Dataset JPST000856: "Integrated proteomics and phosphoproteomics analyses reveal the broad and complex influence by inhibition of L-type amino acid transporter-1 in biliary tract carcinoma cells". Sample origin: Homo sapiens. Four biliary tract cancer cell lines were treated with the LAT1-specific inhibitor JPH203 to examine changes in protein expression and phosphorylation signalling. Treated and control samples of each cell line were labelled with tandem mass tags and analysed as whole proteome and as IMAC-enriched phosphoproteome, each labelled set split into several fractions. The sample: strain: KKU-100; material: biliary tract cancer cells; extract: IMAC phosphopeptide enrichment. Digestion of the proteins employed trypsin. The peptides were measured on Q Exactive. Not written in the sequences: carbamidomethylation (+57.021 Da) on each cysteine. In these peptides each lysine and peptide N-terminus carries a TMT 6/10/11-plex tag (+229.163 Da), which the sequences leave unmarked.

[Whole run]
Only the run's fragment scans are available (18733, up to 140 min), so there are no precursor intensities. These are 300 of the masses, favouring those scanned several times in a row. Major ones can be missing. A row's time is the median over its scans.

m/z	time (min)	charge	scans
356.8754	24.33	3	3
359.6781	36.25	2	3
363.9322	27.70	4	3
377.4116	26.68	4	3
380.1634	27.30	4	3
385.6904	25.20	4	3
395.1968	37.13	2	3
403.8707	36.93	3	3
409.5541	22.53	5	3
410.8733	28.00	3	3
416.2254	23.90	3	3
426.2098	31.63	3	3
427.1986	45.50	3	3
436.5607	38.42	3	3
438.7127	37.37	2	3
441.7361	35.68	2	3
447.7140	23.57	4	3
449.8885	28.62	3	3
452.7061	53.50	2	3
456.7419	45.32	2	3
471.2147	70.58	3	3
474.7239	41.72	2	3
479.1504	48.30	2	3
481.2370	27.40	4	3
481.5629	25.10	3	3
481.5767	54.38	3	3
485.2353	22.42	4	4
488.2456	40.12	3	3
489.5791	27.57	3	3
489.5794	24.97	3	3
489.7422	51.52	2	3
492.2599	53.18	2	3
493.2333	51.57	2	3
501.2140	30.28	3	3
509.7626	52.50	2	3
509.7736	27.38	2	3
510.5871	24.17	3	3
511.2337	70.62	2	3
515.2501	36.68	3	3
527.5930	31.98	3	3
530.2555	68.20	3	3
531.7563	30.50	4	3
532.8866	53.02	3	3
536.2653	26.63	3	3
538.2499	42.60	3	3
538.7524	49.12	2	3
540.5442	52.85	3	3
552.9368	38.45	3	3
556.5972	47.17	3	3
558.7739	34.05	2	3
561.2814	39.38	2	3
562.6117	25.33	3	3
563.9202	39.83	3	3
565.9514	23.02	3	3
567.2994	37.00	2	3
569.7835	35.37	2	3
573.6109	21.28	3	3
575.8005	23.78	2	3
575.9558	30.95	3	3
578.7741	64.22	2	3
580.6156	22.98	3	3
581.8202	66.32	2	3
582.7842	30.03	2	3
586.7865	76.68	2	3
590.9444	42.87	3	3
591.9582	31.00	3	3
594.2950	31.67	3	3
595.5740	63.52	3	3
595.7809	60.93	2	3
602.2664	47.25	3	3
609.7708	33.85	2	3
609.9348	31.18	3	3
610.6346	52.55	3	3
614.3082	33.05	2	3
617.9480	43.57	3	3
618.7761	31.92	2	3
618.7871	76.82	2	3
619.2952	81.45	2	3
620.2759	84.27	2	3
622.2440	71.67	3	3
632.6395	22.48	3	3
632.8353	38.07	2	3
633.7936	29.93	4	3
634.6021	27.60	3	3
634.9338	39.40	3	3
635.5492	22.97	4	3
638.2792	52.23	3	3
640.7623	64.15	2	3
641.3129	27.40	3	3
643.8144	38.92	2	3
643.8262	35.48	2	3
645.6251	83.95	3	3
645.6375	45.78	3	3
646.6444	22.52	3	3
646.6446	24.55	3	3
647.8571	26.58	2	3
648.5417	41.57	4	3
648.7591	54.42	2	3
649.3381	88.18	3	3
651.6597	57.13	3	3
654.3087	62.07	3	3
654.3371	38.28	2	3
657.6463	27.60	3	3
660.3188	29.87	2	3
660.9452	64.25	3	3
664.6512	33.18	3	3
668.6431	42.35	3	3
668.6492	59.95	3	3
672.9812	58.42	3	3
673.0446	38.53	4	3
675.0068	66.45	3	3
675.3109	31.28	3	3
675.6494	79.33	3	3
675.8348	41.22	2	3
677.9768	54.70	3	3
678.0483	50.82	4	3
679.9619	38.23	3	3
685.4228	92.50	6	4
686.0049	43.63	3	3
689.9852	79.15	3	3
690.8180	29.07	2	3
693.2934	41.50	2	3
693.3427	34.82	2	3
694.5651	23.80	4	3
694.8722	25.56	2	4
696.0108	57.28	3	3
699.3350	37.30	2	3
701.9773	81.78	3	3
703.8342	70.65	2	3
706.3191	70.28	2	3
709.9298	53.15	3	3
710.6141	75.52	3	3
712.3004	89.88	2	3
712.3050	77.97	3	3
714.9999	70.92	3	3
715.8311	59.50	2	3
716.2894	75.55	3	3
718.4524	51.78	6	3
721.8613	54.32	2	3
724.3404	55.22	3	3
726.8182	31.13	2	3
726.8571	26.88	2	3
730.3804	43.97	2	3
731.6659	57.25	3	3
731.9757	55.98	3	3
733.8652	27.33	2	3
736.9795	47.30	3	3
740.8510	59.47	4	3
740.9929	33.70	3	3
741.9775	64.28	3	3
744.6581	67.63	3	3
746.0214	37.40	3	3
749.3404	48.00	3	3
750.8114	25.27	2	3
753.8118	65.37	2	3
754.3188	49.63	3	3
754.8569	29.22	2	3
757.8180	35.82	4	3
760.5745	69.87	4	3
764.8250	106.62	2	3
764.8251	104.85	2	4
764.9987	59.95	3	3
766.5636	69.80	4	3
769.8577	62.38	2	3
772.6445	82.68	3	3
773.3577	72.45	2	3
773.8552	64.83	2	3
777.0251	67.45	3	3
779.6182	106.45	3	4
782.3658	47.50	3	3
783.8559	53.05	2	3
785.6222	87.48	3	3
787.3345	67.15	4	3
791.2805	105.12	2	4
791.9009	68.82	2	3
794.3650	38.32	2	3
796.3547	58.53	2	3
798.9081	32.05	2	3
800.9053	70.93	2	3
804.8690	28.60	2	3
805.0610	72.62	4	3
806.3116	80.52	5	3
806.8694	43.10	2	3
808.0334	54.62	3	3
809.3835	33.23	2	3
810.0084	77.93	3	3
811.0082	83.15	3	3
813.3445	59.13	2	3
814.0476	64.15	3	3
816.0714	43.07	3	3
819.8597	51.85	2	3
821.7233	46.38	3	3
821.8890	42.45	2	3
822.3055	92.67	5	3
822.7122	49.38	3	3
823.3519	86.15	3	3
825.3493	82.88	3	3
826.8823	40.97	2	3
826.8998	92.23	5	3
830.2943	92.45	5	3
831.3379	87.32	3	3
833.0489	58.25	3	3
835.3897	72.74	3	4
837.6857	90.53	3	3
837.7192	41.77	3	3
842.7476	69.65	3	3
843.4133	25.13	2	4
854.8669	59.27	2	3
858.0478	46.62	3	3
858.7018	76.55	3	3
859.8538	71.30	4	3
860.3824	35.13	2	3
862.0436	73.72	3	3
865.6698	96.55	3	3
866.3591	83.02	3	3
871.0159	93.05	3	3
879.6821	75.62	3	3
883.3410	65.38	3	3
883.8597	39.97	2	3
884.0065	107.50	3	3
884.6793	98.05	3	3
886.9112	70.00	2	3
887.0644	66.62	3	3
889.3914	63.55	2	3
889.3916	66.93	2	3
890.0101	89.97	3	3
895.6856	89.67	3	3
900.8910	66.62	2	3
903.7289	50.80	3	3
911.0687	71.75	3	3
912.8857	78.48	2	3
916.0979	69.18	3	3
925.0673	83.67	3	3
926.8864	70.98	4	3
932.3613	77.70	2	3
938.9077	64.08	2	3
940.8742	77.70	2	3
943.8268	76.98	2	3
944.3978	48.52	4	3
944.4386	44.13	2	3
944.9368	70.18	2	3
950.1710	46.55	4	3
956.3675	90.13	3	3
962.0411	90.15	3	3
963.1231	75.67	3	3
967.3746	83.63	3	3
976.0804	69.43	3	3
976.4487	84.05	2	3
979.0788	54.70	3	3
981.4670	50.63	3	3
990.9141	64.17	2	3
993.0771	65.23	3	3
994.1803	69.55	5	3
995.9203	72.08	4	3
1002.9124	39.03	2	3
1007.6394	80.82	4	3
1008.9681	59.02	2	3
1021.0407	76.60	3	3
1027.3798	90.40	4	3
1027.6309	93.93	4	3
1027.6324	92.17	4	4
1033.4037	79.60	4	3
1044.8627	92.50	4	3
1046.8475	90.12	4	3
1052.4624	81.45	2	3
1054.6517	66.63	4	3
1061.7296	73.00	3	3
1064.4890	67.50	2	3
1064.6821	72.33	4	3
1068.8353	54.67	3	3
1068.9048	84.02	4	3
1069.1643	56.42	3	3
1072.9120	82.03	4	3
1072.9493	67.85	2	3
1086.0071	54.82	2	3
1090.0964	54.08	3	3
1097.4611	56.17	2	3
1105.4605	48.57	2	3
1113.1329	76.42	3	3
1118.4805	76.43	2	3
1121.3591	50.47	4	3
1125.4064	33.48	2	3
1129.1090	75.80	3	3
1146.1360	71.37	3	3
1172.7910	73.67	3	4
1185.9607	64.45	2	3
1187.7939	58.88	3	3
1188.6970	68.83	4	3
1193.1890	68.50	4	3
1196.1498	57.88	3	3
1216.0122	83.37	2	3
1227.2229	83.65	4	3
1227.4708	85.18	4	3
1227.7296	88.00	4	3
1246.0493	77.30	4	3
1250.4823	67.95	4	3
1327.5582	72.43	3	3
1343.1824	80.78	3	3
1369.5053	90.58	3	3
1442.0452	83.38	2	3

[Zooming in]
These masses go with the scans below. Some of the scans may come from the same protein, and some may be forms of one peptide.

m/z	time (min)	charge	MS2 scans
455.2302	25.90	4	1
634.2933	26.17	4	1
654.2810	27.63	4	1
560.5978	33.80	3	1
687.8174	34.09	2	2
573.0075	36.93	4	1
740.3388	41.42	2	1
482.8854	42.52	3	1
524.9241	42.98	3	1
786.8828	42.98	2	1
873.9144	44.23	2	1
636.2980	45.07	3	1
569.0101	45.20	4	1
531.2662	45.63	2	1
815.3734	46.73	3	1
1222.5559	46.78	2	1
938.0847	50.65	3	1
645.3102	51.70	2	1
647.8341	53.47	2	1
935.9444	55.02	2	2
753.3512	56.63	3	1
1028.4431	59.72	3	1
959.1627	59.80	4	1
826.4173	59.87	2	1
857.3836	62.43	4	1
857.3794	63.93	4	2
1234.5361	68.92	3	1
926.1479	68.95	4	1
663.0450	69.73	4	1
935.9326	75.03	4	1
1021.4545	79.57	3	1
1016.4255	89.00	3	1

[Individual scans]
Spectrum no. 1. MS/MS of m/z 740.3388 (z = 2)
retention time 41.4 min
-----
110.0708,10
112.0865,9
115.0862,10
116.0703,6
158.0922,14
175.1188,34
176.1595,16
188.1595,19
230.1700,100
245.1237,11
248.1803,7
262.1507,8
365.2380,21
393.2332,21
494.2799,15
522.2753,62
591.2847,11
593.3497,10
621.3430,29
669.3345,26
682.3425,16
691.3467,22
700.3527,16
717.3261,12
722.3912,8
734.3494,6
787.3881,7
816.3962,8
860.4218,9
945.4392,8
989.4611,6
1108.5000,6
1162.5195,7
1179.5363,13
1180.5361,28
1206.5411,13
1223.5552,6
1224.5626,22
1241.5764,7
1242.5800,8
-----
Match: YEVTS[+79.9663]GGGGTSR 95%
Source protein: Desmoplakin (DSP, P15924)
Peak annotations: 175.1188 (y1), 262.1507 (y2), 591.2847 (y7), 393.2332 (b1), 522.2753 (b2), 621.3430 (b3), 722.3912 (b4), 158.0922 (y1-NH3), 245.1237 (y2-NH3), 860.4218 (y10-H3PO4), 989.4611 (y11-H3PO4), 365.2380 (a1), 494.2799 (a2), 593.3497 (a3), 691.3467 (p-H3PO4^2+), 112.0865 (imm R-NH3), 230.1700 (cleaved tag)

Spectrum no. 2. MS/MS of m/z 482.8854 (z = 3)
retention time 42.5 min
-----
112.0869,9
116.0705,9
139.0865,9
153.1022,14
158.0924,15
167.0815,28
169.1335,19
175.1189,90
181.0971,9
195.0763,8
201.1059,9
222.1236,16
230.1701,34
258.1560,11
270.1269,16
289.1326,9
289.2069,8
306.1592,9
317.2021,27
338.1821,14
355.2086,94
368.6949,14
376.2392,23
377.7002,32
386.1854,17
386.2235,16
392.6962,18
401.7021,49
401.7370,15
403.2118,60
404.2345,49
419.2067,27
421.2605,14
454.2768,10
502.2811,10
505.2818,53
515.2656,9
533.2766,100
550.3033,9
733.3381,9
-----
Match: SSEM[+15.9949]S[+79.9663]PVPMR selected as M+1 95%
Source protein: Rap guanine nucleotide exchange factor 6 (RAPGEF6, Q8TEU7)
Peak annotations: 175.1189 (y1), 306.1592 (y2), 403.2118 (y3), 502.2811 (y4), 317.2021 (b1), 404.2345 (b2), 533.2766 (b3), 158.0924 (y1-NH3), 289.1326 (y2-NH3), 386.1854 (y3-NH3), 386.2235 (b2-H2O), 515.2656 (b3-H2O), 289.2069 (a1), 376.2392 (a2), 505.2818 (a3), 112.0869 (imm R-NH3), 230.1701 (cleaved tag)

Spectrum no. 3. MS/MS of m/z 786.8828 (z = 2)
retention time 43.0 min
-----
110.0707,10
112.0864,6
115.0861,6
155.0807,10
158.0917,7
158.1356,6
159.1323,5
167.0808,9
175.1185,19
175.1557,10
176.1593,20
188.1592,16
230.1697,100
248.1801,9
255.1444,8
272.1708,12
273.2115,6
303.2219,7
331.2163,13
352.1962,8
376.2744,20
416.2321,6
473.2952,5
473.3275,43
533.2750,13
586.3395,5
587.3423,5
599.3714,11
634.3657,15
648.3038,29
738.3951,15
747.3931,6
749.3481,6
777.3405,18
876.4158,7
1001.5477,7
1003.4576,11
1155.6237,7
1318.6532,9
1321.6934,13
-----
Match: TSDDEVGS[+79.9663]PK 99%
Source protein: Aftiphilin (AFTPH, Q6ULP2)
Peak annotations: 376.2744 (y1), 473.3275 (y2), 331.2163 (b1), 533.2750 (b3), 648.3038 (b4), 777.3405 (b5), 876.4158 (b6), 599.3714 (y4-H3PO4), 303.2219 (a1), 749.3481 (a5), 230.1697 (cleaved tag)

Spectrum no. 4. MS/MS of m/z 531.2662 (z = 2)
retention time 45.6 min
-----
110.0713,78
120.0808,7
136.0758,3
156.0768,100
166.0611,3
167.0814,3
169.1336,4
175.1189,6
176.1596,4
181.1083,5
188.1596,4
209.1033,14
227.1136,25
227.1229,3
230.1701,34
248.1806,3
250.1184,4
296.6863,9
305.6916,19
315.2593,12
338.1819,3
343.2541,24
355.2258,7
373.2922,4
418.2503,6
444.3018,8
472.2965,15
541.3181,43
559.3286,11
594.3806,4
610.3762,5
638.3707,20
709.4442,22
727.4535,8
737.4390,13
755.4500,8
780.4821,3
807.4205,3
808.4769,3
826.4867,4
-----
Match: LES[+79.9663]PVAH 99%
Source protein: E3 ubiquitin-protein ligase synoviolin (SYVN1, Q86TM6)
Peak annotations: 156.0768 (y1), 227.1136 (y2), 343.2541 (b1), 472.2965 (b2), 209.1033 (y2-H2O), 541.3181 (b3-H3PO4), 638.3707 (b4-H3PO4), 737.4390 (b5-H3PO4), 808.4769 (b6-H3PO4), 315.2593 (a1), 444.3018 (a2), 110.0713 (imm H), 230.1701 (cleaved tag)

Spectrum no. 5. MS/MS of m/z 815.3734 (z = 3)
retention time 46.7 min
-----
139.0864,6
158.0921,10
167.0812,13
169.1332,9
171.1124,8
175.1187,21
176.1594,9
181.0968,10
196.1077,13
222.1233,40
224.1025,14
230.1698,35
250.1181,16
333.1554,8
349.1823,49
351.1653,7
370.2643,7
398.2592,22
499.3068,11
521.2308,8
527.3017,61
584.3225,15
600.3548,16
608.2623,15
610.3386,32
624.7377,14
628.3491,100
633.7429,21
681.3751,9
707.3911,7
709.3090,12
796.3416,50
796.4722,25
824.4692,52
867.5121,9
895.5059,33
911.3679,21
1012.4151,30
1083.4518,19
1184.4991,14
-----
Match: PAETPVATS[+79.9663]PTATDSTSGDSSR 75% or PAETPVAT[+79.9663]SPTATDSTSGDSSR 25%
Source protein: UV excision repair protein RAD23 homolog B (RAD23B, P54727)
Peak annotations, assuming the first: 175.1187 (y1), 349.1823 (y3), 521.2308 (y5), 608.2623 (y6), 709.3090 (y7), 796.3416 (y8), 911.3679 (y9), 1012.4151 (y10), 1083.4518 (y11), 1184.4991 (y12), 398.2592 (b2), 527.3017 (b3), 628.3491 (b4), 824.4692 (b6), 895.5059 (b7), 158.0921 (y1-NH3), 610.3386 (b4-H2O), 707.3911 (b5-H2O), 370.2643 (a2), 499.3068 (a3), 600.3548 (a4), 796.4722 (a6), 867.5121 (a7), 171.1124 (int VA), 230.1698 (cleaved tag)

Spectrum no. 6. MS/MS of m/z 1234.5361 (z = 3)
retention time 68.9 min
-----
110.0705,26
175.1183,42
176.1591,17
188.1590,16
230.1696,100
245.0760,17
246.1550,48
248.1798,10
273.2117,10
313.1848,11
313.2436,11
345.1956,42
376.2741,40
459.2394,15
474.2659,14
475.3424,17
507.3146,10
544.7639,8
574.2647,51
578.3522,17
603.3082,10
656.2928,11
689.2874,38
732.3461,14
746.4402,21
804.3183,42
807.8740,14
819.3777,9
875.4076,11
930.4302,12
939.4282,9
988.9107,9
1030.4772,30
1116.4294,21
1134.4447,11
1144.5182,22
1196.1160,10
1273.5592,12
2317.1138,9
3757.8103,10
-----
Match: DNDDDQSDKGT[+79.9663]Y[+79.9663]TIELENPNSEEVEAR 25% or DNDDDQSDKGTY[+79.9663]T[+79.9663]IELENPNSEEVEAR 20% or DNDDDQSDKGT[+79.9663]YT[+79.9663]IELENPNSEEVEAR 20% or DNDDDQS[+79.9663]DKGTY[+79.9663]TIELENPNSEEVEAR 10%
Source protein: Centrosomal protein of 170 kDa (CEP170, Q5SW79), if the peptide is right
Peak annotations, assuming the first: 175.1183 (y1), 246.1550 (y2), 474.2659 (y4), 603.3082 (y5), 732.3461 (y6), 819.3777 (y7), 1030.4772 (y9), 1144.5182 (y10), 1273.5592 (y11), 345.1956 (b1), 459.2394 (b2), 574.2647 (b3), 689.2874 (b4), 804.3183 (b5), 1116.4294 (b8-H2O), 230.1696 (cleaved tag)

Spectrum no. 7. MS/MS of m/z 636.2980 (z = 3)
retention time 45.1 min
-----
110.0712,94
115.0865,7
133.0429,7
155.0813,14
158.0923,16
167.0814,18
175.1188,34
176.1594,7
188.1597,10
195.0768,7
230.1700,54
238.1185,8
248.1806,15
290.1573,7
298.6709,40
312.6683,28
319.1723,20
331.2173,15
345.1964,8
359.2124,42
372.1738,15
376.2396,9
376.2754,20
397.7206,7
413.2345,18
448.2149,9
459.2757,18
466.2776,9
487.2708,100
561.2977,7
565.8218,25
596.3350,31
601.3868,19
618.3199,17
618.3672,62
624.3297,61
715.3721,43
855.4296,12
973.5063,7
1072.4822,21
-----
Match: EQHLGCGT[+79.9663]PGLEGSR 90%
Source protein: Histone-lysine N-methyltransferase 2D (KMT2D, O14686)
Peak annotations: 175.1188 (y1), 319.1723 (y3), 448.2149 (y4), 561.2977 (y5), 618.3199 (y6), 715.3721 (y7), 359.2124 (b1), 487.2708 (b2), 624.3297 (b3), 312.6683 (b3^2+), 397.7206 (b5^2+), 158.0923 (y1-NH3), 855.4296 (y9-H3PO4), 1072.4822 (y11-H3PO4), 331.2173 (a1), 459.2757 (a2), 596.3350 (a3), 155.0813 (int PG), 110.0712 (imm H), 133.0429 (imm C(cam)), 230.1700 (cleaved tag)

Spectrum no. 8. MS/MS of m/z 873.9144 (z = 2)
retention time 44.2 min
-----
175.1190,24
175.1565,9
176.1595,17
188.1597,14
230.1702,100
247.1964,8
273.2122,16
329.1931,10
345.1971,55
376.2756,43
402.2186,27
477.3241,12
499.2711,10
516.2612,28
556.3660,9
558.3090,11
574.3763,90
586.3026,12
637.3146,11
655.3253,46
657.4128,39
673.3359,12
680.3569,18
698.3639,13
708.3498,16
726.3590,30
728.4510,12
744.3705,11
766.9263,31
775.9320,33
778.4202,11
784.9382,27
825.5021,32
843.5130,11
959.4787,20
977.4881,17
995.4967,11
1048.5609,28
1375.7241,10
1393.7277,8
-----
Match: DGPSS[+79.9663]APAT[+79.9663]PTK 85%
Source protein: Deubiquitinating protein VCPIP1 (VCPIP1, Q96JH7)
Peak annotations: 376.2756 (y1), 477.3241 (y2), 574.3763 (y3), 345.1971 (b1), 402.2186 (b2), 499.2711 (b3), 586.3026 (b4), 556.3660 (y3-H2O), 657.4128 (y4-H3PO4), 728.4510 (y5-H3PO4), 825.5021 (y6-H3PO4), 977.4881 (y7-NH3), 655.3253 (b5-H3PO4), 726.3590 (b6-H3PO4), 558.3090 (a4), 230.1702 (cleaved tag)

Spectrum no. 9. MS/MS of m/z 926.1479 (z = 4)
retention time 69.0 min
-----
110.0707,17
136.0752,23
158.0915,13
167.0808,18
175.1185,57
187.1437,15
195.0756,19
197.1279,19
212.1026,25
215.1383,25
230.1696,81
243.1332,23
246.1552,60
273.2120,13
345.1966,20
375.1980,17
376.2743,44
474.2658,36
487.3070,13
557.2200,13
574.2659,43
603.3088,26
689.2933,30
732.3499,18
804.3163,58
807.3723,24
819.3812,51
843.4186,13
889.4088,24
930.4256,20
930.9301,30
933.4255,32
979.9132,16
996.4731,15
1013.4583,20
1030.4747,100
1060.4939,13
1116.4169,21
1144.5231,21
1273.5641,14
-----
Match: DNDDDQS[+79.9663]DKGTYT[+79.9663]IELENPNSEEVEAR 25% or DNDDDQS[+79.9663]DKGT[+79.9663]YTIELENPNSEEVEAR 25% or DNDDDQS[+79.9663]DKGTY[+79.9663]TIELENPNSEEVEAR 20% or DNDDDQSDKGT[+79.9663]YT[+79.9663]IELENPNSEEVEAR 10%
Source protein: Centrosomal protein of 170 kDa (CEP170, Q5SW79)
Peak annotations, assuming the first: 175.1185 (y1), 246.1552 (y2), 375.1980 (y3), 474.2658 (y4), 603.3088 (y5), 732.3499 (y6), 819.3812 (y7), 933.4255 (y8), 1030.4747 (y9), 1144.5231 (y10), 1273.5641 (y11), 345.1966 (b1), 574.2659 (b3), 689.2933 (b4), 804.3163 (b5), 158.0915 (y1-NH3), 1013.4583 (y9-NH3), 1116.4169 (b8-H3PO4), 212.1026 (int NP), 215.1383 (int IE-CO), 243.1332 (int IE), 557.2200 (int PNSEE), 136.0752 (imm Y), 230.1696 (cleaved tag)

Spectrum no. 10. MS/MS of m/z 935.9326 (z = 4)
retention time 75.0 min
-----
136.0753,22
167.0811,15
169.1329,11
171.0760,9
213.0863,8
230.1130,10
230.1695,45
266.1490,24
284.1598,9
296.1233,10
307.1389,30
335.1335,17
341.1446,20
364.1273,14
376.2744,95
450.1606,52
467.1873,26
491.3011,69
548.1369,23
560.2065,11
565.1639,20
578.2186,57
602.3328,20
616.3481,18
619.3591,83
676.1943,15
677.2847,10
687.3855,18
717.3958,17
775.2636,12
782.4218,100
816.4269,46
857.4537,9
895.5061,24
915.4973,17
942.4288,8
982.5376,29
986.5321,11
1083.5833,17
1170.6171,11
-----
Match: VSAEAEVAPVS[+79.9663]PEVTQEVVEEHCAS[+79.9663]PEDK 75% or VSAEAEVAPVSPEVT[+79.9663]QEVVEEHCAS[+79.9663]PEDK 10%
Source protein: Microtubule-associated protein 1B (MAP1B, P46821)
Peak annotations, assuming the first: 376.2744 (y1), 491.3011 (y2), 717.3958 (y4), 616.3481 (b4), 687.3855 (b5), 816.4269 (b6), 915.4973 (b7), 986.5321 (b8), 1083.5833 (b9), 602.3328 (y3-H2O), 857.4537 (y6-H3PO4), 364.1273 (int PVS[+79.9663]), 230.1695 (cleaved tag)

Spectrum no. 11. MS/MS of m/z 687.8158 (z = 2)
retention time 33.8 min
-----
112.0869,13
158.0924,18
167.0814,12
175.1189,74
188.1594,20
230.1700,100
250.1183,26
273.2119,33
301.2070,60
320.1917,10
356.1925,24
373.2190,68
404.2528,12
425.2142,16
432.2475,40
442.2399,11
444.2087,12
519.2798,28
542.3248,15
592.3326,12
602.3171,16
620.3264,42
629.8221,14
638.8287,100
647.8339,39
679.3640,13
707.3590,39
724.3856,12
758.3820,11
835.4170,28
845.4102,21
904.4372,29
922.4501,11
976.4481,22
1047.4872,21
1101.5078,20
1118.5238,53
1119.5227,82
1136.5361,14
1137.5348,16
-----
Match: AMSTSQS[+79.9663]PTR 98%
Source protein: Zinc finger protein with KRAB and SCAN domains 8 (ZKSCAN8, Q15776)
Peak annotations: 175.1189 (y1), 373.2190 (y3), 301.2070 (b1), 432.2475 (b2), 519.2798 (b3), 620.3264 (b4), 707.3590 (b5), 835.4170 (b6), 158.0924 (y1-NH3), 356.1925 (y3-NH3), 442.2399 (y4-H3PO4), 758.3820 (y7-H3PO4), 845.4102 (y8-H3PO4), 976.4481 (y9-H3PO4), 602.3171 (b4-H2O), 904.4372 (b7-H3PO4), 273.2119 (a1), 404.2528 (a2), 592.3326 (a4), 679.3640 (a5), 638.8287 (p-H3PO4^2+), 112.0869 (imm R-NH3), 230.1700 (cleaved tag)

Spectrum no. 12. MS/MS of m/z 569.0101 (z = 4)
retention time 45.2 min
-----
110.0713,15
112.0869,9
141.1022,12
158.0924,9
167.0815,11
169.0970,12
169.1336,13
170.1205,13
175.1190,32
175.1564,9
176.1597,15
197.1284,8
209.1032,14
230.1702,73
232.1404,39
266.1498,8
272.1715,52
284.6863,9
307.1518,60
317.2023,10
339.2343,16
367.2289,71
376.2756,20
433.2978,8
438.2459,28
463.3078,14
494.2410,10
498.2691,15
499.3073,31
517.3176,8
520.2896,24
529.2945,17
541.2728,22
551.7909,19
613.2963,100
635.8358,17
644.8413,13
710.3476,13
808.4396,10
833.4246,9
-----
Match: HMDPPPAPVQDRS[+79.9663]PS[+79.9663]PR 90%
Source protein: Microtubule-associated protein 1B (MAP1B, P46821)
Peak annotations: 175.1190 (y1), 272.1715 (y2), 367.2289 (b1), 498.2691 (b2), 613.2963 (b3), 307.1518 (b3^2+), 710.3476 (b4), 158.0924 (y1-NH3), 438.2459 (y4-H3PO4), 339.2343 (a1), 141.1022 (int PA-CO), 169.0970 (int PA), 169.1336 (int PV-CO), 197.1284 (int PV), 266.1498 (int PPA), 110.0713 (imm H), 112.0869 (imm R-NH3), 230.1702 (cleaved tag)

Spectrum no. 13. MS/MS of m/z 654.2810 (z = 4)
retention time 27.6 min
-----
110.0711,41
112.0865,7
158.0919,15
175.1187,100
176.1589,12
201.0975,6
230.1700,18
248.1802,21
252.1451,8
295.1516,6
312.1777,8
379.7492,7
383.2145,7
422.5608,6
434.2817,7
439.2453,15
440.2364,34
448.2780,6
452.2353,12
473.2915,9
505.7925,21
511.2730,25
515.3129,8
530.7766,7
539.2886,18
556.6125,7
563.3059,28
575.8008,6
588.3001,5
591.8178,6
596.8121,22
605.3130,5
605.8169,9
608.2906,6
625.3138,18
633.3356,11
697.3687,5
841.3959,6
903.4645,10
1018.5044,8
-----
Match: GNKHDDGT[+79.9663]QS[+79.9663]DSENAGAHR 90% or GNKHDDGT[+79.9663]QSDS[+79.9663]ENAGAHR 10%
Source protein: Centrosomal protein of 170 kDa (CEP170, Q5SW79)
Peak annotations, assuming the first: 175.1187 (y1), 312.1777 (y2), 383.2145 (y3), 440.2364 (y4), 511.2730 (y5), 625.3138 (y6), 841.3959 (y8), 379.7492 (b3^2+), 448.2780 (b4^2+), 505.7925 (b5^2+), 563.3059 (b6^2+), 591.8178 (b7^2+), 158.0919 (y1-NH3), 295.1516 (y2-NH3), 608.2906 (y6-NH3), 633.3356 (b8-H3PO4^2+), 697.3687 (b9-H3PO4^2+), 110.0711 (imm H), 112.0865 (imm R-NH3), 230.1700 (cleaved tag)

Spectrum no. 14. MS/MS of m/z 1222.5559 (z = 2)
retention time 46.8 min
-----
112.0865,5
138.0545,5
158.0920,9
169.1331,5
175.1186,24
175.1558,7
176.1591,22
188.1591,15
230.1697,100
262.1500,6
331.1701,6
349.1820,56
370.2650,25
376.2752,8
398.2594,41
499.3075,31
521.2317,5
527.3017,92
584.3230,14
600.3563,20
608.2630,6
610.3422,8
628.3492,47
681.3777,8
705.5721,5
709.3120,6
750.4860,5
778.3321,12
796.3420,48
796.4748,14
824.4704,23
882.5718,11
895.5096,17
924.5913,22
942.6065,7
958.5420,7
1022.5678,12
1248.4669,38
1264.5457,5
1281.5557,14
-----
Match: PAETPVATS[+79.9663]PTATDSTSGDSSR 80% or PAETPVAT[+79.9663]SPTATDSTSGDSSR 15%
Source protein: UV excision repair protein RAD23 homolog B (RAD23B, P54727)
Peak annotations, assuming the first: 175.1186 (y1), 262.1500 (y2), 349.1820 (y3), 521.2317 (y5), 608.2630 (y6), 709.3120 (y7), 796.3420 (y8), 1281.5557 (y13), 398.2594 (b2), 527.3017 (b3), 628.3492 (b4), 824.4704 (b6), 895.5096 (b7), 158.0920 (y1-NH3), 331.1701 (y3-H2O), 778.3321 (y8-H2O), 610.3422 (b4-H2O), 370.2650 (a2), 499.3075 (a3), 600.3563 (a4), 796.4748 (a6), 112.0865 (imm R-NH3), 230.1697 (cleaved tag)

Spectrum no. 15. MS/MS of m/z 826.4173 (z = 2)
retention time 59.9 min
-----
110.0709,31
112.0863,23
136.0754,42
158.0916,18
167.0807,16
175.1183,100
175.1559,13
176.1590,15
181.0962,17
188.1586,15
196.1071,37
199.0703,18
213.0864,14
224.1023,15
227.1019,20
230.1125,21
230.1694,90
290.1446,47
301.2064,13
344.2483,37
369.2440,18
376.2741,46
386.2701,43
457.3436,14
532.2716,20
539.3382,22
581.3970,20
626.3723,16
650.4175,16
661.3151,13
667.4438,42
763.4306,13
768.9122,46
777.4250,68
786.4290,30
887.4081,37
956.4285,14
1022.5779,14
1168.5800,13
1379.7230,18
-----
Match: RVLS[+79.9663]PEELEDR 99%
Source protein: Chromodomain-helicase-DNA-binding protein 1-like (CHD1L, Q86WJ1)
Peak annotations: 175.1183 (y1), 290.1446 (y2), 532.2716 (y4), 661.3151 (y5), 887.4081 (y7), 386.2701 (b1), 158.0916 (y1-NH3), 956.4285 (y8-H3PO4), 1168.5800 (y10-H3PO4), 581.3970 (b3-NH3), 667.4438 (b4-H3PO4), 1022.5779 (b7-H3PO4), 1379.7230 (b10-H3PO4), 457.3436 (a2), 777.4250 (p-H3PO4^2+), 227.1019 (int PE), 112.0863 (imm R-NH3), 230.1694 (cleaved tag)

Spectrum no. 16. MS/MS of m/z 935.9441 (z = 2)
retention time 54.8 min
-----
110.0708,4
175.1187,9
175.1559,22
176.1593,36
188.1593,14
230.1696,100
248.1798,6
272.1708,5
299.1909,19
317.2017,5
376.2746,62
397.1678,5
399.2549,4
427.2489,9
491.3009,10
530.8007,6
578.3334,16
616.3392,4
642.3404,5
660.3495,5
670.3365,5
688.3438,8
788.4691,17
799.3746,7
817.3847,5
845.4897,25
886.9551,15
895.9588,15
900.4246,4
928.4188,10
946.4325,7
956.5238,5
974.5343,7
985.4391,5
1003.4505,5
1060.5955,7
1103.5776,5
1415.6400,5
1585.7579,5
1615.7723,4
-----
Match: S[+79.9663]QGGEEEGPLSDK 99%
Source protein: Repressor of RNA polymerase III transcription MAF1 homolog (MAF1, Q9H063)
Peak annotations: 376.2746 (y1), 491.3009 (y2), 578.3334 (y3), 788.4691 (y5), 845.4897 (y6), 974.5343 (y7), 1103.5776 (y8), 397.1678 (b1), 956.5238 (y7-H2O), 427.2489 (b2-H3PO4), 670.3365 (b5-H3PO4), 799.3746 (b6-H3PO4), 928.4188 (b7-H3PO4), 985.4391 (b8-H3PO4), 886.9551 (p-H3PO4^2+), 230.1696 (cleaved tag)

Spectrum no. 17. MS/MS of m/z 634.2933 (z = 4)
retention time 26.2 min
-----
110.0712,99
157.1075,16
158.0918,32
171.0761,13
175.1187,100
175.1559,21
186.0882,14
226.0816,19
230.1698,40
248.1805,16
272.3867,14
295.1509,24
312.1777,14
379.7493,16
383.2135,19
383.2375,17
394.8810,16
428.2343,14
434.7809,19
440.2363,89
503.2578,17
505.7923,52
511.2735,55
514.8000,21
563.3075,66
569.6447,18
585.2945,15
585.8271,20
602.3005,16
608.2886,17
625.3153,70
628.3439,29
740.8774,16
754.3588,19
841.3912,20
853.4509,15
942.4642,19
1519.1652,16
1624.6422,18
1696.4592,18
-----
Relative to scan 13, this peptide measures about 79.95 Da lighter. Shared peaks include that scan's b6^2+, y1, y2, y3, y4, y5, y6 and y8.
Match: GNKHDDGTQS[+79.9663]DSENAGAHR 65% or GNKHDDGT[+79.9663]QSDSENAGAHR 30%
Source protein: Centrosomal protein of 170 kDa (CEP170, Q5SW79)
Peak annotations, assuming the first: 175.1187 (y1), 312.1777 (y2), 383.2135 (y3), 440.2363 (y4), 511.2735 (y5), 625.3153 (y6), 754.3588 (y7), 841.3912 (y8), 379.7493 (b3^2+), 505.7923 (b5^2+), 563.3075 (b6^2+), 394.8810 (b7^3+), 157.1075 (y1-H2O), 158.0918 (y1-NH3), 295.1509 (y2-NH3), 608.2886 (y6-NH3), 740.8774 (b10-H3PO4^2+), 186.0882 (int NA), 110.0712 (imm H), 230.1698 (cleaved tag)

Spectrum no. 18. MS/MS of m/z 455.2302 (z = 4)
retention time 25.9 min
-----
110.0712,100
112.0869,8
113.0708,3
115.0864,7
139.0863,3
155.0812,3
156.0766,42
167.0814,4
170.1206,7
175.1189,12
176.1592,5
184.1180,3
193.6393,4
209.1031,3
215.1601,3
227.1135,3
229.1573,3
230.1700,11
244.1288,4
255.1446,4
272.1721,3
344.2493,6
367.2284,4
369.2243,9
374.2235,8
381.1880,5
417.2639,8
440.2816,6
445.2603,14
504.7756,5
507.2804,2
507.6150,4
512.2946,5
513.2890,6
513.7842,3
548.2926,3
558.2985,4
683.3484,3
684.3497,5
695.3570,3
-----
Match: HTVY[+79.9663]NIITNFMR 65% or HTVYNIIT[+79.9663]NFMR 15%
Source protein: MMS19 nucleotide excision repair protein homolog (MMS19, Q96T76)
Peak annotations, assuming the first: 175.1189 (y1), 227.1135 (y3^2+), 504.7756 (y8^2+), 367.2284 (b1), 184.1180 (b1^2+), 683.3484 (b9^2+), 440.2816 (a2), 110.0712 (imm H), 112.0869 (imm R-NH3), 230.1700 (cleaved tag)

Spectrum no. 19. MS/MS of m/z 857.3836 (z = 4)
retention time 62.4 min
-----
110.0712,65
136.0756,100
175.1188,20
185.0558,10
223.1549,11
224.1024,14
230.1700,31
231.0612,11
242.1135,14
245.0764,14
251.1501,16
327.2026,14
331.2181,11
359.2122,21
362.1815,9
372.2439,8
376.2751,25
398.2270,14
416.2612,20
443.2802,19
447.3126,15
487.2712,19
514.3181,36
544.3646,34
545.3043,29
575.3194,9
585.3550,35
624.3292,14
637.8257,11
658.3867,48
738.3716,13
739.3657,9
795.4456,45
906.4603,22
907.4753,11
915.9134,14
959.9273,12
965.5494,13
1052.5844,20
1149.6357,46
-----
Match: EQHNVS[+79.9663]PRDSAEGNDS[+79.9663]YPSGIHLELQR selected as M+2 40% or EQHNVS[+79.9663]PRDS[+79.9663]AEGNDSYPSGIHLELQR selected as M+2 35% or EQHNVS[+79.9663]PRDSAEGNDSY[+79.9663]PSGIHLELQR selected as M+2 20% or EQHNVS[+79.9663]PRDSAEGN[+0.9840]DS[+79.9663]YPSGIHLELQR selected as M+1 5%
Source protein: Sulfate transporter (SLC26A2, P50443)
Peak annotations, assuming the first: 175.1188 (y1), 416.2612 (y3), 545.3043 (y4), 658.3867 (y5), 795.4456 (y6), 398.2270 (y6^2+), 965.5494 (y8), 1052.5844 (y9), 1149.6357 (y10), 575.3194 (y10^2+), 359.2122 (b1), 487.2712 (b2), 624.3292 (b3), 738.3716 (b4), 906.4603 (b6-H3PO4), 637.8257 (b9-H3PO4^2+), 331.2181 (a1), 223.1549 (int IH-CO), 224.1024 (int PSG-H2O), 242.1135 (int PSG), 251.1501 (int IH), 110.0712 (imm H), 136.0756 (imm Y), 230.1700 (cleaved tag)

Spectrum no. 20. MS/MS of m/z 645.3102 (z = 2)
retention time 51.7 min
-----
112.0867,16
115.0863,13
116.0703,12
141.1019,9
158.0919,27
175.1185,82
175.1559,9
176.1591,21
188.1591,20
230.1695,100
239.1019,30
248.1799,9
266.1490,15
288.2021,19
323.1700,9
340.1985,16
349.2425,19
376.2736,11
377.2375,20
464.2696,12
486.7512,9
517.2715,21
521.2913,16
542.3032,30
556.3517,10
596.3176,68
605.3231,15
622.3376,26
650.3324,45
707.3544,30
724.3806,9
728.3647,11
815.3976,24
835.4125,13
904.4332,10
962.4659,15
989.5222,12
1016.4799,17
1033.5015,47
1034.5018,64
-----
Match: FSGEGQS[+79.9663]LR 99%
Source protein: Ubiquitin recognition factor in ER-associated degradation protein 1 (UFD1, Q92890)
Peak annotations: 175.1185 (y1), 288.2021 (y2), 377.2375 (b1), 464.2696 (b2), 521.2913 (b3), 650.3324 (b4), 707.3544 (b5), 835.4125 (b6), 158.0919 (y1-NH3), 542.3032 (y5-H3PO4), 728.3647 (y7-H3PO4), 815.3976 (y8-H3PO4), 904.4332 (b7-H3PO4), 349.2425 (a1), 622.3376 (a4), 596.3176 (p-H3PO4^2+), 112.0867 (imm R-NH3), 230.1695 (cleaved tag)

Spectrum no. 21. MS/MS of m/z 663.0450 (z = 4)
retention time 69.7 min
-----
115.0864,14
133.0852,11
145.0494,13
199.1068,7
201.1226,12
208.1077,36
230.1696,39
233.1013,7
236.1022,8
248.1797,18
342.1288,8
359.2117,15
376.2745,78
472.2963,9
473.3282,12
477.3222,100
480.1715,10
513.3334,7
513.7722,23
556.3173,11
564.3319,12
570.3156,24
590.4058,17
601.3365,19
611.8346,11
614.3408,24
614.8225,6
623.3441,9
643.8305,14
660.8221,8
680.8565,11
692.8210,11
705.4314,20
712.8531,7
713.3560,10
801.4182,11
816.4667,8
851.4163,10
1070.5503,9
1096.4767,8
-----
Match: ELEAERS[+79.9663]LM[+15.9949]S[+79.9663]S[+79.9663]PEDLTK 98%
Source protein: Microtubule-associated protein 1B (MAP1B, P46821)
Peak annotations: 376.2745 (y1), 477.3222 (y2), 590.4058 (y3), 705.4314 (y4), 359.2117 (b1), 472.2963 (b2), 601.3365 (b3), 801.4182 (b5), 692.8210 (b9^2+), 816.4667 (y5-H2O), 513.7722 (b7-H3PO4^2+), 570.3156 (b8-H3PO4^2+), 643.8305 (b9-H3PO4^2+), 342.1288 (int PED), 230.1696 (cleaved tag)

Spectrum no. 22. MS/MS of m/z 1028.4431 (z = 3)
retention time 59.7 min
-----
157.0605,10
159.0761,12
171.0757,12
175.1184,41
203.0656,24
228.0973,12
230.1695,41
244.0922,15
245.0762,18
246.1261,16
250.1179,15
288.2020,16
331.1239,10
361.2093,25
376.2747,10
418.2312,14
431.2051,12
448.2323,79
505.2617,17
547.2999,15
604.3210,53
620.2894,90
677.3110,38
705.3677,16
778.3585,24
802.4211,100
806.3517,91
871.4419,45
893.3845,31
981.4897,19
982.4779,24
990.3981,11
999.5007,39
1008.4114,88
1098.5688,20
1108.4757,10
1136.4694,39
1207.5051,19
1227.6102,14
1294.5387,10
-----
Match: M[+15.9949]GSDGESDQASGTSSDEVQS[+79.9663]PTGVCLR selected as M+1 90%
Source protein: Cyclin-dependent kinase 17 (CDK17, Q00537)
Peak annotations: 175.1184 (y1), 288.2020 (y2), 448.2323 (y3), 547.2999 (y4), 604.3210 (y5), 705.3677 (y6), 802.4211 (y7), 431.2051 (y3-NH3), 871.4419 (y8-H3PO4), 999.5007 (y9-H3PO4), 1098.5688 (y10-H3PO4), 1227.6102 (y11-H3PO4), 331.1239 (int SDQ), 230.1695 (cleaved tag)

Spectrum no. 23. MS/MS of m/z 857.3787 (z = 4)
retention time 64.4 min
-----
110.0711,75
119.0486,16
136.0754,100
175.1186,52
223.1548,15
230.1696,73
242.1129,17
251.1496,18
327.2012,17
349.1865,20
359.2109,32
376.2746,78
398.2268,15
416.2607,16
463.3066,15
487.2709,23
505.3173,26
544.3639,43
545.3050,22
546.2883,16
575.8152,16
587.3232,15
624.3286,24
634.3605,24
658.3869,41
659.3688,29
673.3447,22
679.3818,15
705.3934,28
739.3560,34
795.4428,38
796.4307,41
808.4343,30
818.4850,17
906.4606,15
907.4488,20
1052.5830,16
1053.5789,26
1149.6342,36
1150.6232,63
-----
Match: EQHN[+0.9840]VS[+79.9663]PRDSAEGNDS[+79.9663]YPSGIHLELQR selected as M+1 85%
Source protein: Sulfate transporter (SLC26A2, P50443)
Peak annotations: 175.1186 (y1), 416.2607 (y3), 545.3050 (y4), 658.3869 (y5), 795.4428 (y6), 398.2268 (y6^2+), 1052.5830 (y9), 1149.6342 (y10), 359.2109 (b1), 487.2709 (b2), 624.3286 (b3), 739.3560 (b4), 907.4488 (b6-H3PO4), 223.1548 (int IH-CO), 242.1129 (int PSG), 251.1496 (int IH), 110.0711 (imm H), 136.0754 (imm Y), 230.1696 (cleaved tag), 1053.5789 (y9 13C)

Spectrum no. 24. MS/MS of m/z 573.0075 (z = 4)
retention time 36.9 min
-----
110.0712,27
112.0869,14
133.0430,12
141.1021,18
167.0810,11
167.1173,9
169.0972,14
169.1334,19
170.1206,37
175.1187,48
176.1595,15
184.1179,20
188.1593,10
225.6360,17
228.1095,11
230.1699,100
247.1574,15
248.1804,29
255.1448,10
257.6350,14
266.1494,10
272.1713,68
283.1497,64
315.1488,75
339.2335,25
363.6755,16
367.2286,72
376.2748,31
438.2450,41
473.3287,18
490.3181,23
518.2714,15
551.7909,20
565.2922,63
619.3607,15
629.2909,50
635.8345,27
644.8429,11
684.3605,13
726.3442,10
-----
Compared with scan 12, the neutral mass is about 15.99 Da heavier. Recurring here: scan 12's b1, y1 and y2. Moved by the same mass, divided by the ion's charge: scan 12's b3 to 629.2909, b3^2+ to 315.1488, b4 to 726.3442.
Match: HM[+15.9949]DPPPAPVQDRS[+79.9663]PS[+79.9663]PR 90%
Source protein: Microtubule-associated protein 1B (MAP1B, P46821)
Peak annotations: 175.1187 (y1), 272.1713 (y2), 367.2286 (b1), 184.1179 (b1^2+), 257.6350 (b2^2+), 629.2909 (b3), 315.1488 (b3^2+), 726.3442 (b4), 363.6755 (b4^2+), 255.1448 (y2-NH3), 438.2450 (y4-H3PO4), 565.2922 (b3-CH4SO), 339.2335 (a1), 141.1021 (int PA-CO), 169.0972 (int PA), 266.1494 (int PPA), 110.0712 (imm H), 112.0869 (imm R-NH3), 230.1699 (cleaved tag)

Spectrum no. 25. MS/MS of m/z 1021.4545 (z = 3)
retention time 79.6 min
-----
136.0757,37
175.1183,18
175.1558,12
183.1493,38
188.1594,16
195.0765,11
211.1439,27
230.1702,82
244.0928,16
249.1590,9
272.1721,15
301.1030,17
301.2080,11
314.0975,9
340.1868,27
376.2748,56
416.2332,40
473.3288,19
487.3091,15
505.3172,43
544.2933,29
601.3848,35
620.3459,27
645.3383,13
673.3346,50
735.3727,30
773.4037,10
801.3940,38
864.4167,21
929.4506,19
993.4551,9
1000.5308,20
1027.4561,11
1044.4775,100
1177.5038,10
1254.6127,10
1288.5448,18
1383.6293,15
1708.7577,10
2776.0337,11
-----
Match: ADQEQQDPLEYLQS[+79.9663]DEEDDEK 95%
Source protein: Zinc finger protein 367 (ZNF367, Q7RTV3)
Peak annotations: 376.2748 (y1), 505.3172 (y2), 620.3459 (y3), 735.3727 (y4), 864.4167 (y5), 993.4551 (y6), 301.2080 (b1), 416.2332 (b2), 544.2933 (b3), 673.3346 (b4), 801.3940 (b5), 929.4506 (b6), 1044.4775 (b7), 1254.6127 (b9), 487.3091 (y2-H2O), 1177.5038 (y8-H3PO4), 1027.4561 (b7-NH3), 645.3383 (a4), 183.1493 (int PL-CO), 211.1439 (int PL), 244.0928 (int DQ), 340.1868 (int PLE), 136.0757 (imm Y), 230.1702 (cleaved tag)

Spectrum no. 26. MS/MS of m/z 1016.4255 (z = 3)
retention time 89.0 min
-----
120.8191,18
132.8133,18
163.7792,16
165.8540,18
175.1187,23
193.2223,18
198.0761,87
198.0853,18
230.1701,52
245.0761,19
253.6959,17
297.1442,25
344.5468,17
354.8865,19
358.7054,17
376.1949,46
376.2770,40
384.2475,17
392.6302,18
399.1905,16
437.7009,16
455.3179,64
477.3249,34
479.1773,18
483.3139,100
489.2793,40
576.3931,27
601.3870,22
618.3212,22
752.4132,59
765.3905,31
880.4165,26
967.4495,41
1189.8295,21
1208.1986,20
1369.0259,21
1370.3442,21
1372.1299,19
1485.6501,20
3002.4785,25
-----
Match: GPVPGDLS[+79.9663]QTS[+79.9663]EDQS[+79.9663]LSDFEISNR 40% or GPVPGDLS[+79.9663]QT[+79.9663]SEDQS[+79.9663]LSDFEISNR 25% or GPVPGDLS[+79.9663]QT[+79.9663]S[+79.9663]EDQSLSDFEISNR 10% or GPVPGDLSQT[+79.9663]S[+79.9663]EDQS[+79.9663]LSDFEISNR 5%
Source protein: Sorting nexin-29 (SNX29, Q8TEQ0)
Peak annotations, assuming the first: 175.1187 (y1), 376.1949 (y3), 489.2793 (y4), 618.3212 (y5), 765.3905 (y6), 880.4165 (y7), 967.4495 (y8), 384.2475 (b2), 483.3139 (b3), 752.4132 (b6), 455.3179 (a3), 245.0761 (int ED), 479.1773 (int SDFE), 230.1701 (cleaved tag)

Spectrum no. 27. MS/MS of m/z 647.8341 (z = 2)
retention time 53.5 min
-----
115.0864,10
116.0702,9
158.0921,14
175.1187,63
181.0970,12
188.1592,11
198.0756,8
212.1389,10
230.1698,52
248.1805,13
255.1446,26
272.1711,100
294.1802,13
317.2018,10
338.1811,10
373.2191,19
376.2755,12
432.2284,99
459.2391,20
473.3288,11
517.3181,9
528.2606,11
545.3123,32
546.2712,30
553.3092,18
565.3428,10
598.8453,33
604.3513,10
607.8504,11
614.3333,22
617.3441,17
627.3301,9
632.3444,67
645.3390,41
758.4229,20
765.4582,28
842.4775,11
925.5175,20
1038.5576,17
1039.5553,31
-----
Match: SDISPLT[+79.9663]PR 98%
Source protein: Microtubule-associated protein 1B (MAP1B, P46821)
Peak annotations: 175.1187 (y1), 272.1711 (y2), 317.2018 (b1), 432.2284 (b2), 545.3123 (b3), 632.3444 (b4), 842.4775 (b6), 158.0921 (y1-NH3), 255.1446 (y2-NH3), 565.3428 (y5-H3PO4), 765.4582 (y7-H3PO4), 614.3333 (b4-H2O), 925.5175 (b7-H3PO4), 517.3181 (a3), 604.3513 (a4), 598.8453 (p-H3PO4^2+), 230.1698 (cleaved tag)

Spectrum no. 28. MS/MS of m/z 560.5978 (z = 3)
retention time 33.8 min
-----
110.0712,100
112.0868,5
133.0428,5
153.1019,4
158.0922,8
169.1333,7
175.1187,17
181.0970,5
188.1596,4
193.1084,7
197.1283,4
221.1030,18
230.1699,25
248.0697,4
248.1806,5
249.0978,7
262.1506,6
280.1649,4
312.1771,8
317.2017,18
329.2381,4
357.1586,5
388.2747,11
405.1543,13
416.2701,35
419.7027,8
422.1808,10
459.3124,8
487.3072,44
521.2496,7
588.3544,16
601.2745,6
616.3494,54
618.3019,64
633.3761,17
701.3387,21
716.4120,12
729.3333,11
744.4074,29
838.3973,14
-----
Match: SVAEQHT[+79.9663]PVCSR 99%
Source protein: Histone-lysine N-methyltransferase 2D (KMT2D, O14686)
Peak annotations: 175.1187 (y1), 262.1506 (y2), 422.1808 (y3), 521.2496 (y4), 618.3019 (y5), 317.2017 (b1), 416.2701 (b2), 487.3072 (b3), 616.3494 (b4), 744.4074 (b5), 158.0922 (y1-NH3), 405.1543 (y3-NH3), 601.2745 (y5-NH3), 701.3387 (y6-H3PO4), 838.3973 (y7-H3PO4), 419.7027 (y7-H3PO4^2+), 388.2747 (a2), 459.3124 (a3), 588.3544 (a4), 716.4120 (a5), 169.1333 (int PV-CO), 197.1283 (int PV), 248.0697 (int CS), 357.1586 (int PVC), 110.0712 (imm H), 112.0868 (imm R-NH3), 133.0428 (imm C(cam)), 230.1699 (cleaved tag)

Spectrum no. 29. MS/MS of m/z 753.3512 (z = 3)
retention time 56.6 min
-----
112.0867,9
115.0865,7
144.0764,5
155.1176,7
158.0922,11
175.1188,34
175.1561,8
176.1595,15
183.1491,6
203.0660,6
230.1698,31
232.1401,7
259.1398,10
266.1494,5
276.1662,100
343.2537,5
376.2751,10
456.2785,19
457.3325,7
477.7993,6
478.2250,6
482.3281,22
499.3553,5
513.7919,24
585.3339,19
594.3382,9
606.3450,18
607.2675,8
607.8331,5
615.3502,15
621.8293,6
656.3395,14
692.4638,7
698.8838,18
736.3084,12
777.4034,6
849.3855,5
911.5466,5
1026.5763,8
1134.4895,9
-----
Match: LRPISDDSES[+79.9663]IEESDTR 95%
Source protein: Centromere protein U (CENPU, Q71F23)
Peak annotations: 175.1188 (y1), 276.1662 (y2), 478.2250 (y4), 607.2675 (y5), 736.3084 (y6), 849.3855 (y7), 343.2537 (b1), 499.3553 (b2), 911.5466 (b6), 456.2785 (b6^2+), 1026.5763 (b7), 513.7919 (b7^2+), 621.8293 (b9^2+), 158.0922 (y1-NH3), 259.1398 (y2-NH3), 1134.4895 (y10-H3PO4), 482.3281 (b2-NH3), 692.4638 (b4-NH3), 656.3395 (b10-H3PO4^2+), 777.4034 (b12-H3PO4^2+), 203.0660 (int SD), 112.0867 (imm R-NH3), 230.1698 (cleaved tag)

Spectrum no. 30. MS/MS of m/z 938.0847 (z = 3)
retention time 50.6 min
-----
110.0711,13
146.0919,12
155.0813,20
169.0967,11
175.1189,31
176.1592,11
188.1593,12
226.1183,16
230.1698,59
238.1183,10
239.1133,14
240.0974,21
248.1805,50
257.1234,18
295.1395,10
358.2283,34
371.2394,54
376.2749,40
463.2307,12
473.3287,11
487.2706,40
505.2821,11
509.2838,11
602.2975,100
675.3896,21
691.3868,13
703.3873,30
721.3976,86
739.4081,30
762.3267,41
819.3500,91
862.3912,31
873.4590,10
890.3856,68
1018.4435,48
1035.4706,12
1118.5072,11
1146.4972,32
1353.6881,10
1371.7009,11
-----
Match: QEN[+0.9840]CGAQQVPAGPGT[+79.9663]STPPS[+79.9663]SPVR 65%
Source protein: tRNA-dihydrouridine(47) synthase [NAD(P)(+)]-like (DUS3L, Q96G46), if the peptide is right
Peak annotations: 175.1189 (y1), 371.2394 (y3), 358.2283 (b1), 487.2706 (b2), 602.2975 (b3), 762.3267 (b4), 819.3500 (b5), 890.3856 (b6), 1018.4435 (b7), 1146.4972 (b8), 721.3976 (y7-H3PO4), 862.3912 (a6), 1118.5072 (a8), 155.0813 (int GP), 169.0967 (int PA), 226.1183 (int PAG), 257.1234 (int QQ), 230.1698 (cleaved tag)

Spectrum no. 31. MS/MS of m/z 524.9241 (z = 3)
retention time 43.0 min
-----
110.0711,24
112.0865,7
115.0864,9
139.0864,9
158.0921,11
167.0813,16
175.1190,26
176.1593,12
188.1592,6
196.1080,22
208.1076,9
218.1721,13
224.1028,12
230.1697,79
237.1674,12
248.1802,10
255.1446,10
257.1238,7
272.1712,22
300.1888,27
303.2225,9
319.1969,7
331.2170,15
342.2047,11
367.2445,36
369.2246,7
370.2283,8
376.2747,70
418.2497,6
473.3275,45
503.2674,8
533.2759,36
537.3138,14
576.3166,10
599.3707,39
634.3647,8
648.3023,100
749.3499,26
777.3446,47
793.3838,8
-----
Same neutral mass as scan 3, at another charge and at about the same time. The peaks in common include scan 3's b1, b3, b4, b5, y1 and y2.
Match: TSDDEVGS[+79.9663]PK 99%
Source protein: Aftiphilin (AFTPH, Q6ULP2)
Peak annotations: 376.2747 (y1), 473.3275 (y2), 237.1674 (y2^2+), 331.2170 (b1), 418.2497 (b2), 533.2759 (b3), 648.3023 (b4), 777.3446 (b5), 599.3707 (y4-H3PO4), 300.1888 (y4-H3PO4^2+), 303.2225 (a1), 749.3499 (a5), 230.1697 (cleaved tag)

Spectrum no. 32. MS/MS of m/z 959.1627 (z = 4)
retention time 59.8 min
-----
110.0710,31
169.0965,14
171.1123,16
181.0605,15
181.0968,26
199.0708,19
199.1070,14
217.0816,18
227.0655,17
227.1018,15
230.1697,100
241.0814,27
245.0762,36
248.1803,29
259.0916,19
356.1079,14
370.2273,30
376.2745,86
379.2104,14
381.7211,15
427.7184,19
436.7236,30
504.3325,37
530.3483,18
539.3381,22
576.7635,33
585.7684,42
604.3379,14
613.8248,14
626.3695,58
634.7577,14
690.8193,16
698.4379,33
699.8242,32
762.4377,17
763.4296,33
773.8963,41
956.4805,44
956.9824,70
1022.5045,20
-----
Match: RNTSS[+79.9663]DNS[+79.9663]DVEVMPAQS[+79.9663]PREDEESSIQK 30% or RNTS[+79.9663]SDNS[+79.9663]DVEVMPAQS[+79.9663]PREDEESSIQK 15% or RNT[+79.9663]SSDNS[+79.9663]DVEVMPAQS[+79.9663]PREDEESSIQK 10%
Source protein: Chromodomain-helicase-DNA-binding protein 8 (CHD8, Q9HCK8), if the peptide is right
Peak annotations, assuming the first: 376.2745 (y1), 504.3325 (y2), 773.8963 (y11^2+), 956.4805 (y15-H3PO4^2+), 379.2104 (b5-H3PO4^2+), 436.7236 (b6-H3PO4^2+), 634.7577 (b9-H3PO4^2+), 230.1697 (cleaved tag), 956.9824 (y15-H3PO4^2+ 13C)

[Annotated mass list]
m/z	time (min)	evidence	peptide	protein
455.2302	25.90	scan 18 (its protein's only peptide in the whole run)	HTVY[+79.9663]NIITNFMR (site uncertain)	MMS19 (rests on one peptide)
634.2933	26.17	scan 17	GNKHDDGTQS[+79.9663]DSENAGAHR (site uncertain)	CEP170
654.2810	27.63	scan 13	GNKHDDGT[+79.9663]QS[+79.9663]DSENAGAHR (site uncertain)	CEP170
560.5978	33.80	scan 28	SVAEQHT[+79.9663]PVCSR	KMT2D
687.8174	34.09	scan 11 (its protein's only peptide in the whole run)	AMSTSQS[+79.9663]PTR	ZKSCAN8 (rests on one peptide)
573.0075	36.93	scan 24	HM[+15.9949]DPPPAPVQDRS[+79.9663]PS[+79.9663]PR	MAP1B
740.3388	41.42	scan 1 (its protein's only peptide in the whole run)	YEVTS[+79.9663]GGGGTSR	DSP (rests on one peptide)
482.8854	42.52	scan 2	SSEM[+15.9949]S[+79.9663]PVPMR selected as M+1	RAPGEF6
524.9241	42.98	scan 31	TSDDEVGS[+79.9663]PK	AFTPH
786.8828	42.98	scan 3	TSDDEVGS[+79.9663]PK	AFTPH
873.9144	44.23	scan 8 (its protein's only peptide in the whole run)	DGPSS[+79.9663]APAT[+79.9663]PTK	VCPIP1 (rests on one peptide)
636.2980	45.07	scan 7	EQHLGCGT[+79.9663]PGLEGSR	KMT2D
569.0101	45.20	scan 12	HMDPPPAPVQDRS[+79.9663]PS[+79.9663]PR	MAP1B
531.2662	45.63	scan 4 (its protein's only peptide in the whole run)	LES[+79.9663]PVAH	SYVN1 (rests on one peptide)
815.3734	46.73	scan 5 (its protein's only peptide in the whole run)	PAETPVATS[+79.9663]PTATDSTSGDSSR (site uncertain)	RAD23B (rests on one peptide)
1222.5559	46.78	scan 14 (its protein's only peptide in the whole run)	PAETPVATS[+79.9663]PTATDSTSGDSSR (site uncertain)	RAD23B (rests on one peptide)
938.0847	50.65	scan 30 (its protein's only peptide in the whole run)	QEN[+0.9840]CGAQQVPAGPGT[+79.9663]STPPS[+79.9663]SPVR (uncertain)	DUS3L, if the peptide is right (rests on one peptide)
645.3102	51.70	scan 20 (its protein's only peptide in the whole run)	FSGEGQS[+79.9663]LR	UFD1 (rests on one peptide)
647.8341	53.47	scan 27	SDISPLT[+79.9663]PR	MAP1B
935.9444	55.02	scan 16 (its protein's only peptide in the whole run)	S[+79.9663]QGGEEEGPLSDK	MAF1 (rests on one peptide)
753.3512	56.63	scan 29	LRPISDDSES[+79.9663]IEESDTR	CENPU
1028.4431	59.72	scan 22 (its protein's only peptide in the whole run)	M[+15.9949]GSDGESDQASGTSSDEVQS[+79.9663]PTGVCLR selected as M+1	CDK17 (rests on one peptide)
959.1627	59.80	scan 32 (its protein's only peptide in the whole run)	RNTSS[+79.9663]DNS[+79.9663]DVEVMPAQS[+79.9663]PREDEESSIQK (only a guess)	CHD8, if the peptide is right (rests on one peptide)
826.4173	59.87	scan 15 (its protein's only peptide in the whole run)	RVLS[+79.9663]PEELEDR	CHD1L (rests on one peptide)
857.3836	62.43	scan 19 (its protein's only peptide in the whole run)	EQHNVS[+79.9663]PRDSAEGNDS[+79.9663]YPSGIHLELQR selected as M+2 (modification uncertain)	SLC26A2 (rests on one peptide)
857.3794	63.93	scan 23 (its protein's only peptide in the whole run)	EQHN[+0.9840]VS[+79.9663]PRDSAEGNDS[+79.9663]YPSGIHLELQR selected as M+1	SLC26A2 (rests on one peptide)
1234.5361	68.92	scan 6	DNDDDQSDKGT[+79.9663]Y[+79.9663]TIELENPNSEEVEAR (only a guess)	CEP170, if the peptide is right
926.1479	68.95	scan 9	DNDDDQS[+79.9663]DKGTYT[+79.9663]IELENPNSEEVEAR (site uncertain)	CEP170
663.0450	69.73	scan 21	ELEAERS[+79.9663]LM[+15.9949]S[+79.9663]S[+79.9663]PEDLTK	MAP1B
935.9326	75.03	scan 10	VSAEAEVAPVS[+79.9663]PEVTQEVVEEHCAS[+79.9663]PEDK (site uncertain)	MAP1B
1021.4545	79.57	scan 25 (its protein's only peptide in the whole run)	ADQEQQDPLEYLQS[+79.9663]DEEDDEK	ZNF367 (rests on one peptide)
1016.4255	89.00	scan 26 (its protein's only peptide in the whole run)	GPVPGDLS[+79.9663]QTS[+79.9663]EDQS[+79.9663]LSDFEISNR (site uncertain)	SNX29 (rests on one peptide)

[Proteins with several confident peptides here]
- Scans 7 and 28: 2 peptides of Histone-lysine N-methyltransferase 2D (KMT2D, O14686). These scans cover residues 360-371 and 1904-1918 of its 5537 residues.
- Scans 9, 13 and 17: 2 peptides of Centrosomal protein of 170 kDa (CEP170, Q5SW79). These scans cover residues 370-388 and 491-517 of its 1584 residues. Scan 6 may belong here too.
- Scans 10, 12, 21, 24 and 27: 4 peptides of Microtubule-associated protein 1B (MAP1B, P46821). These scans cover residues 822-838, 1288-1316, 1782-1790 and 2197-2213 of its 2468 residues.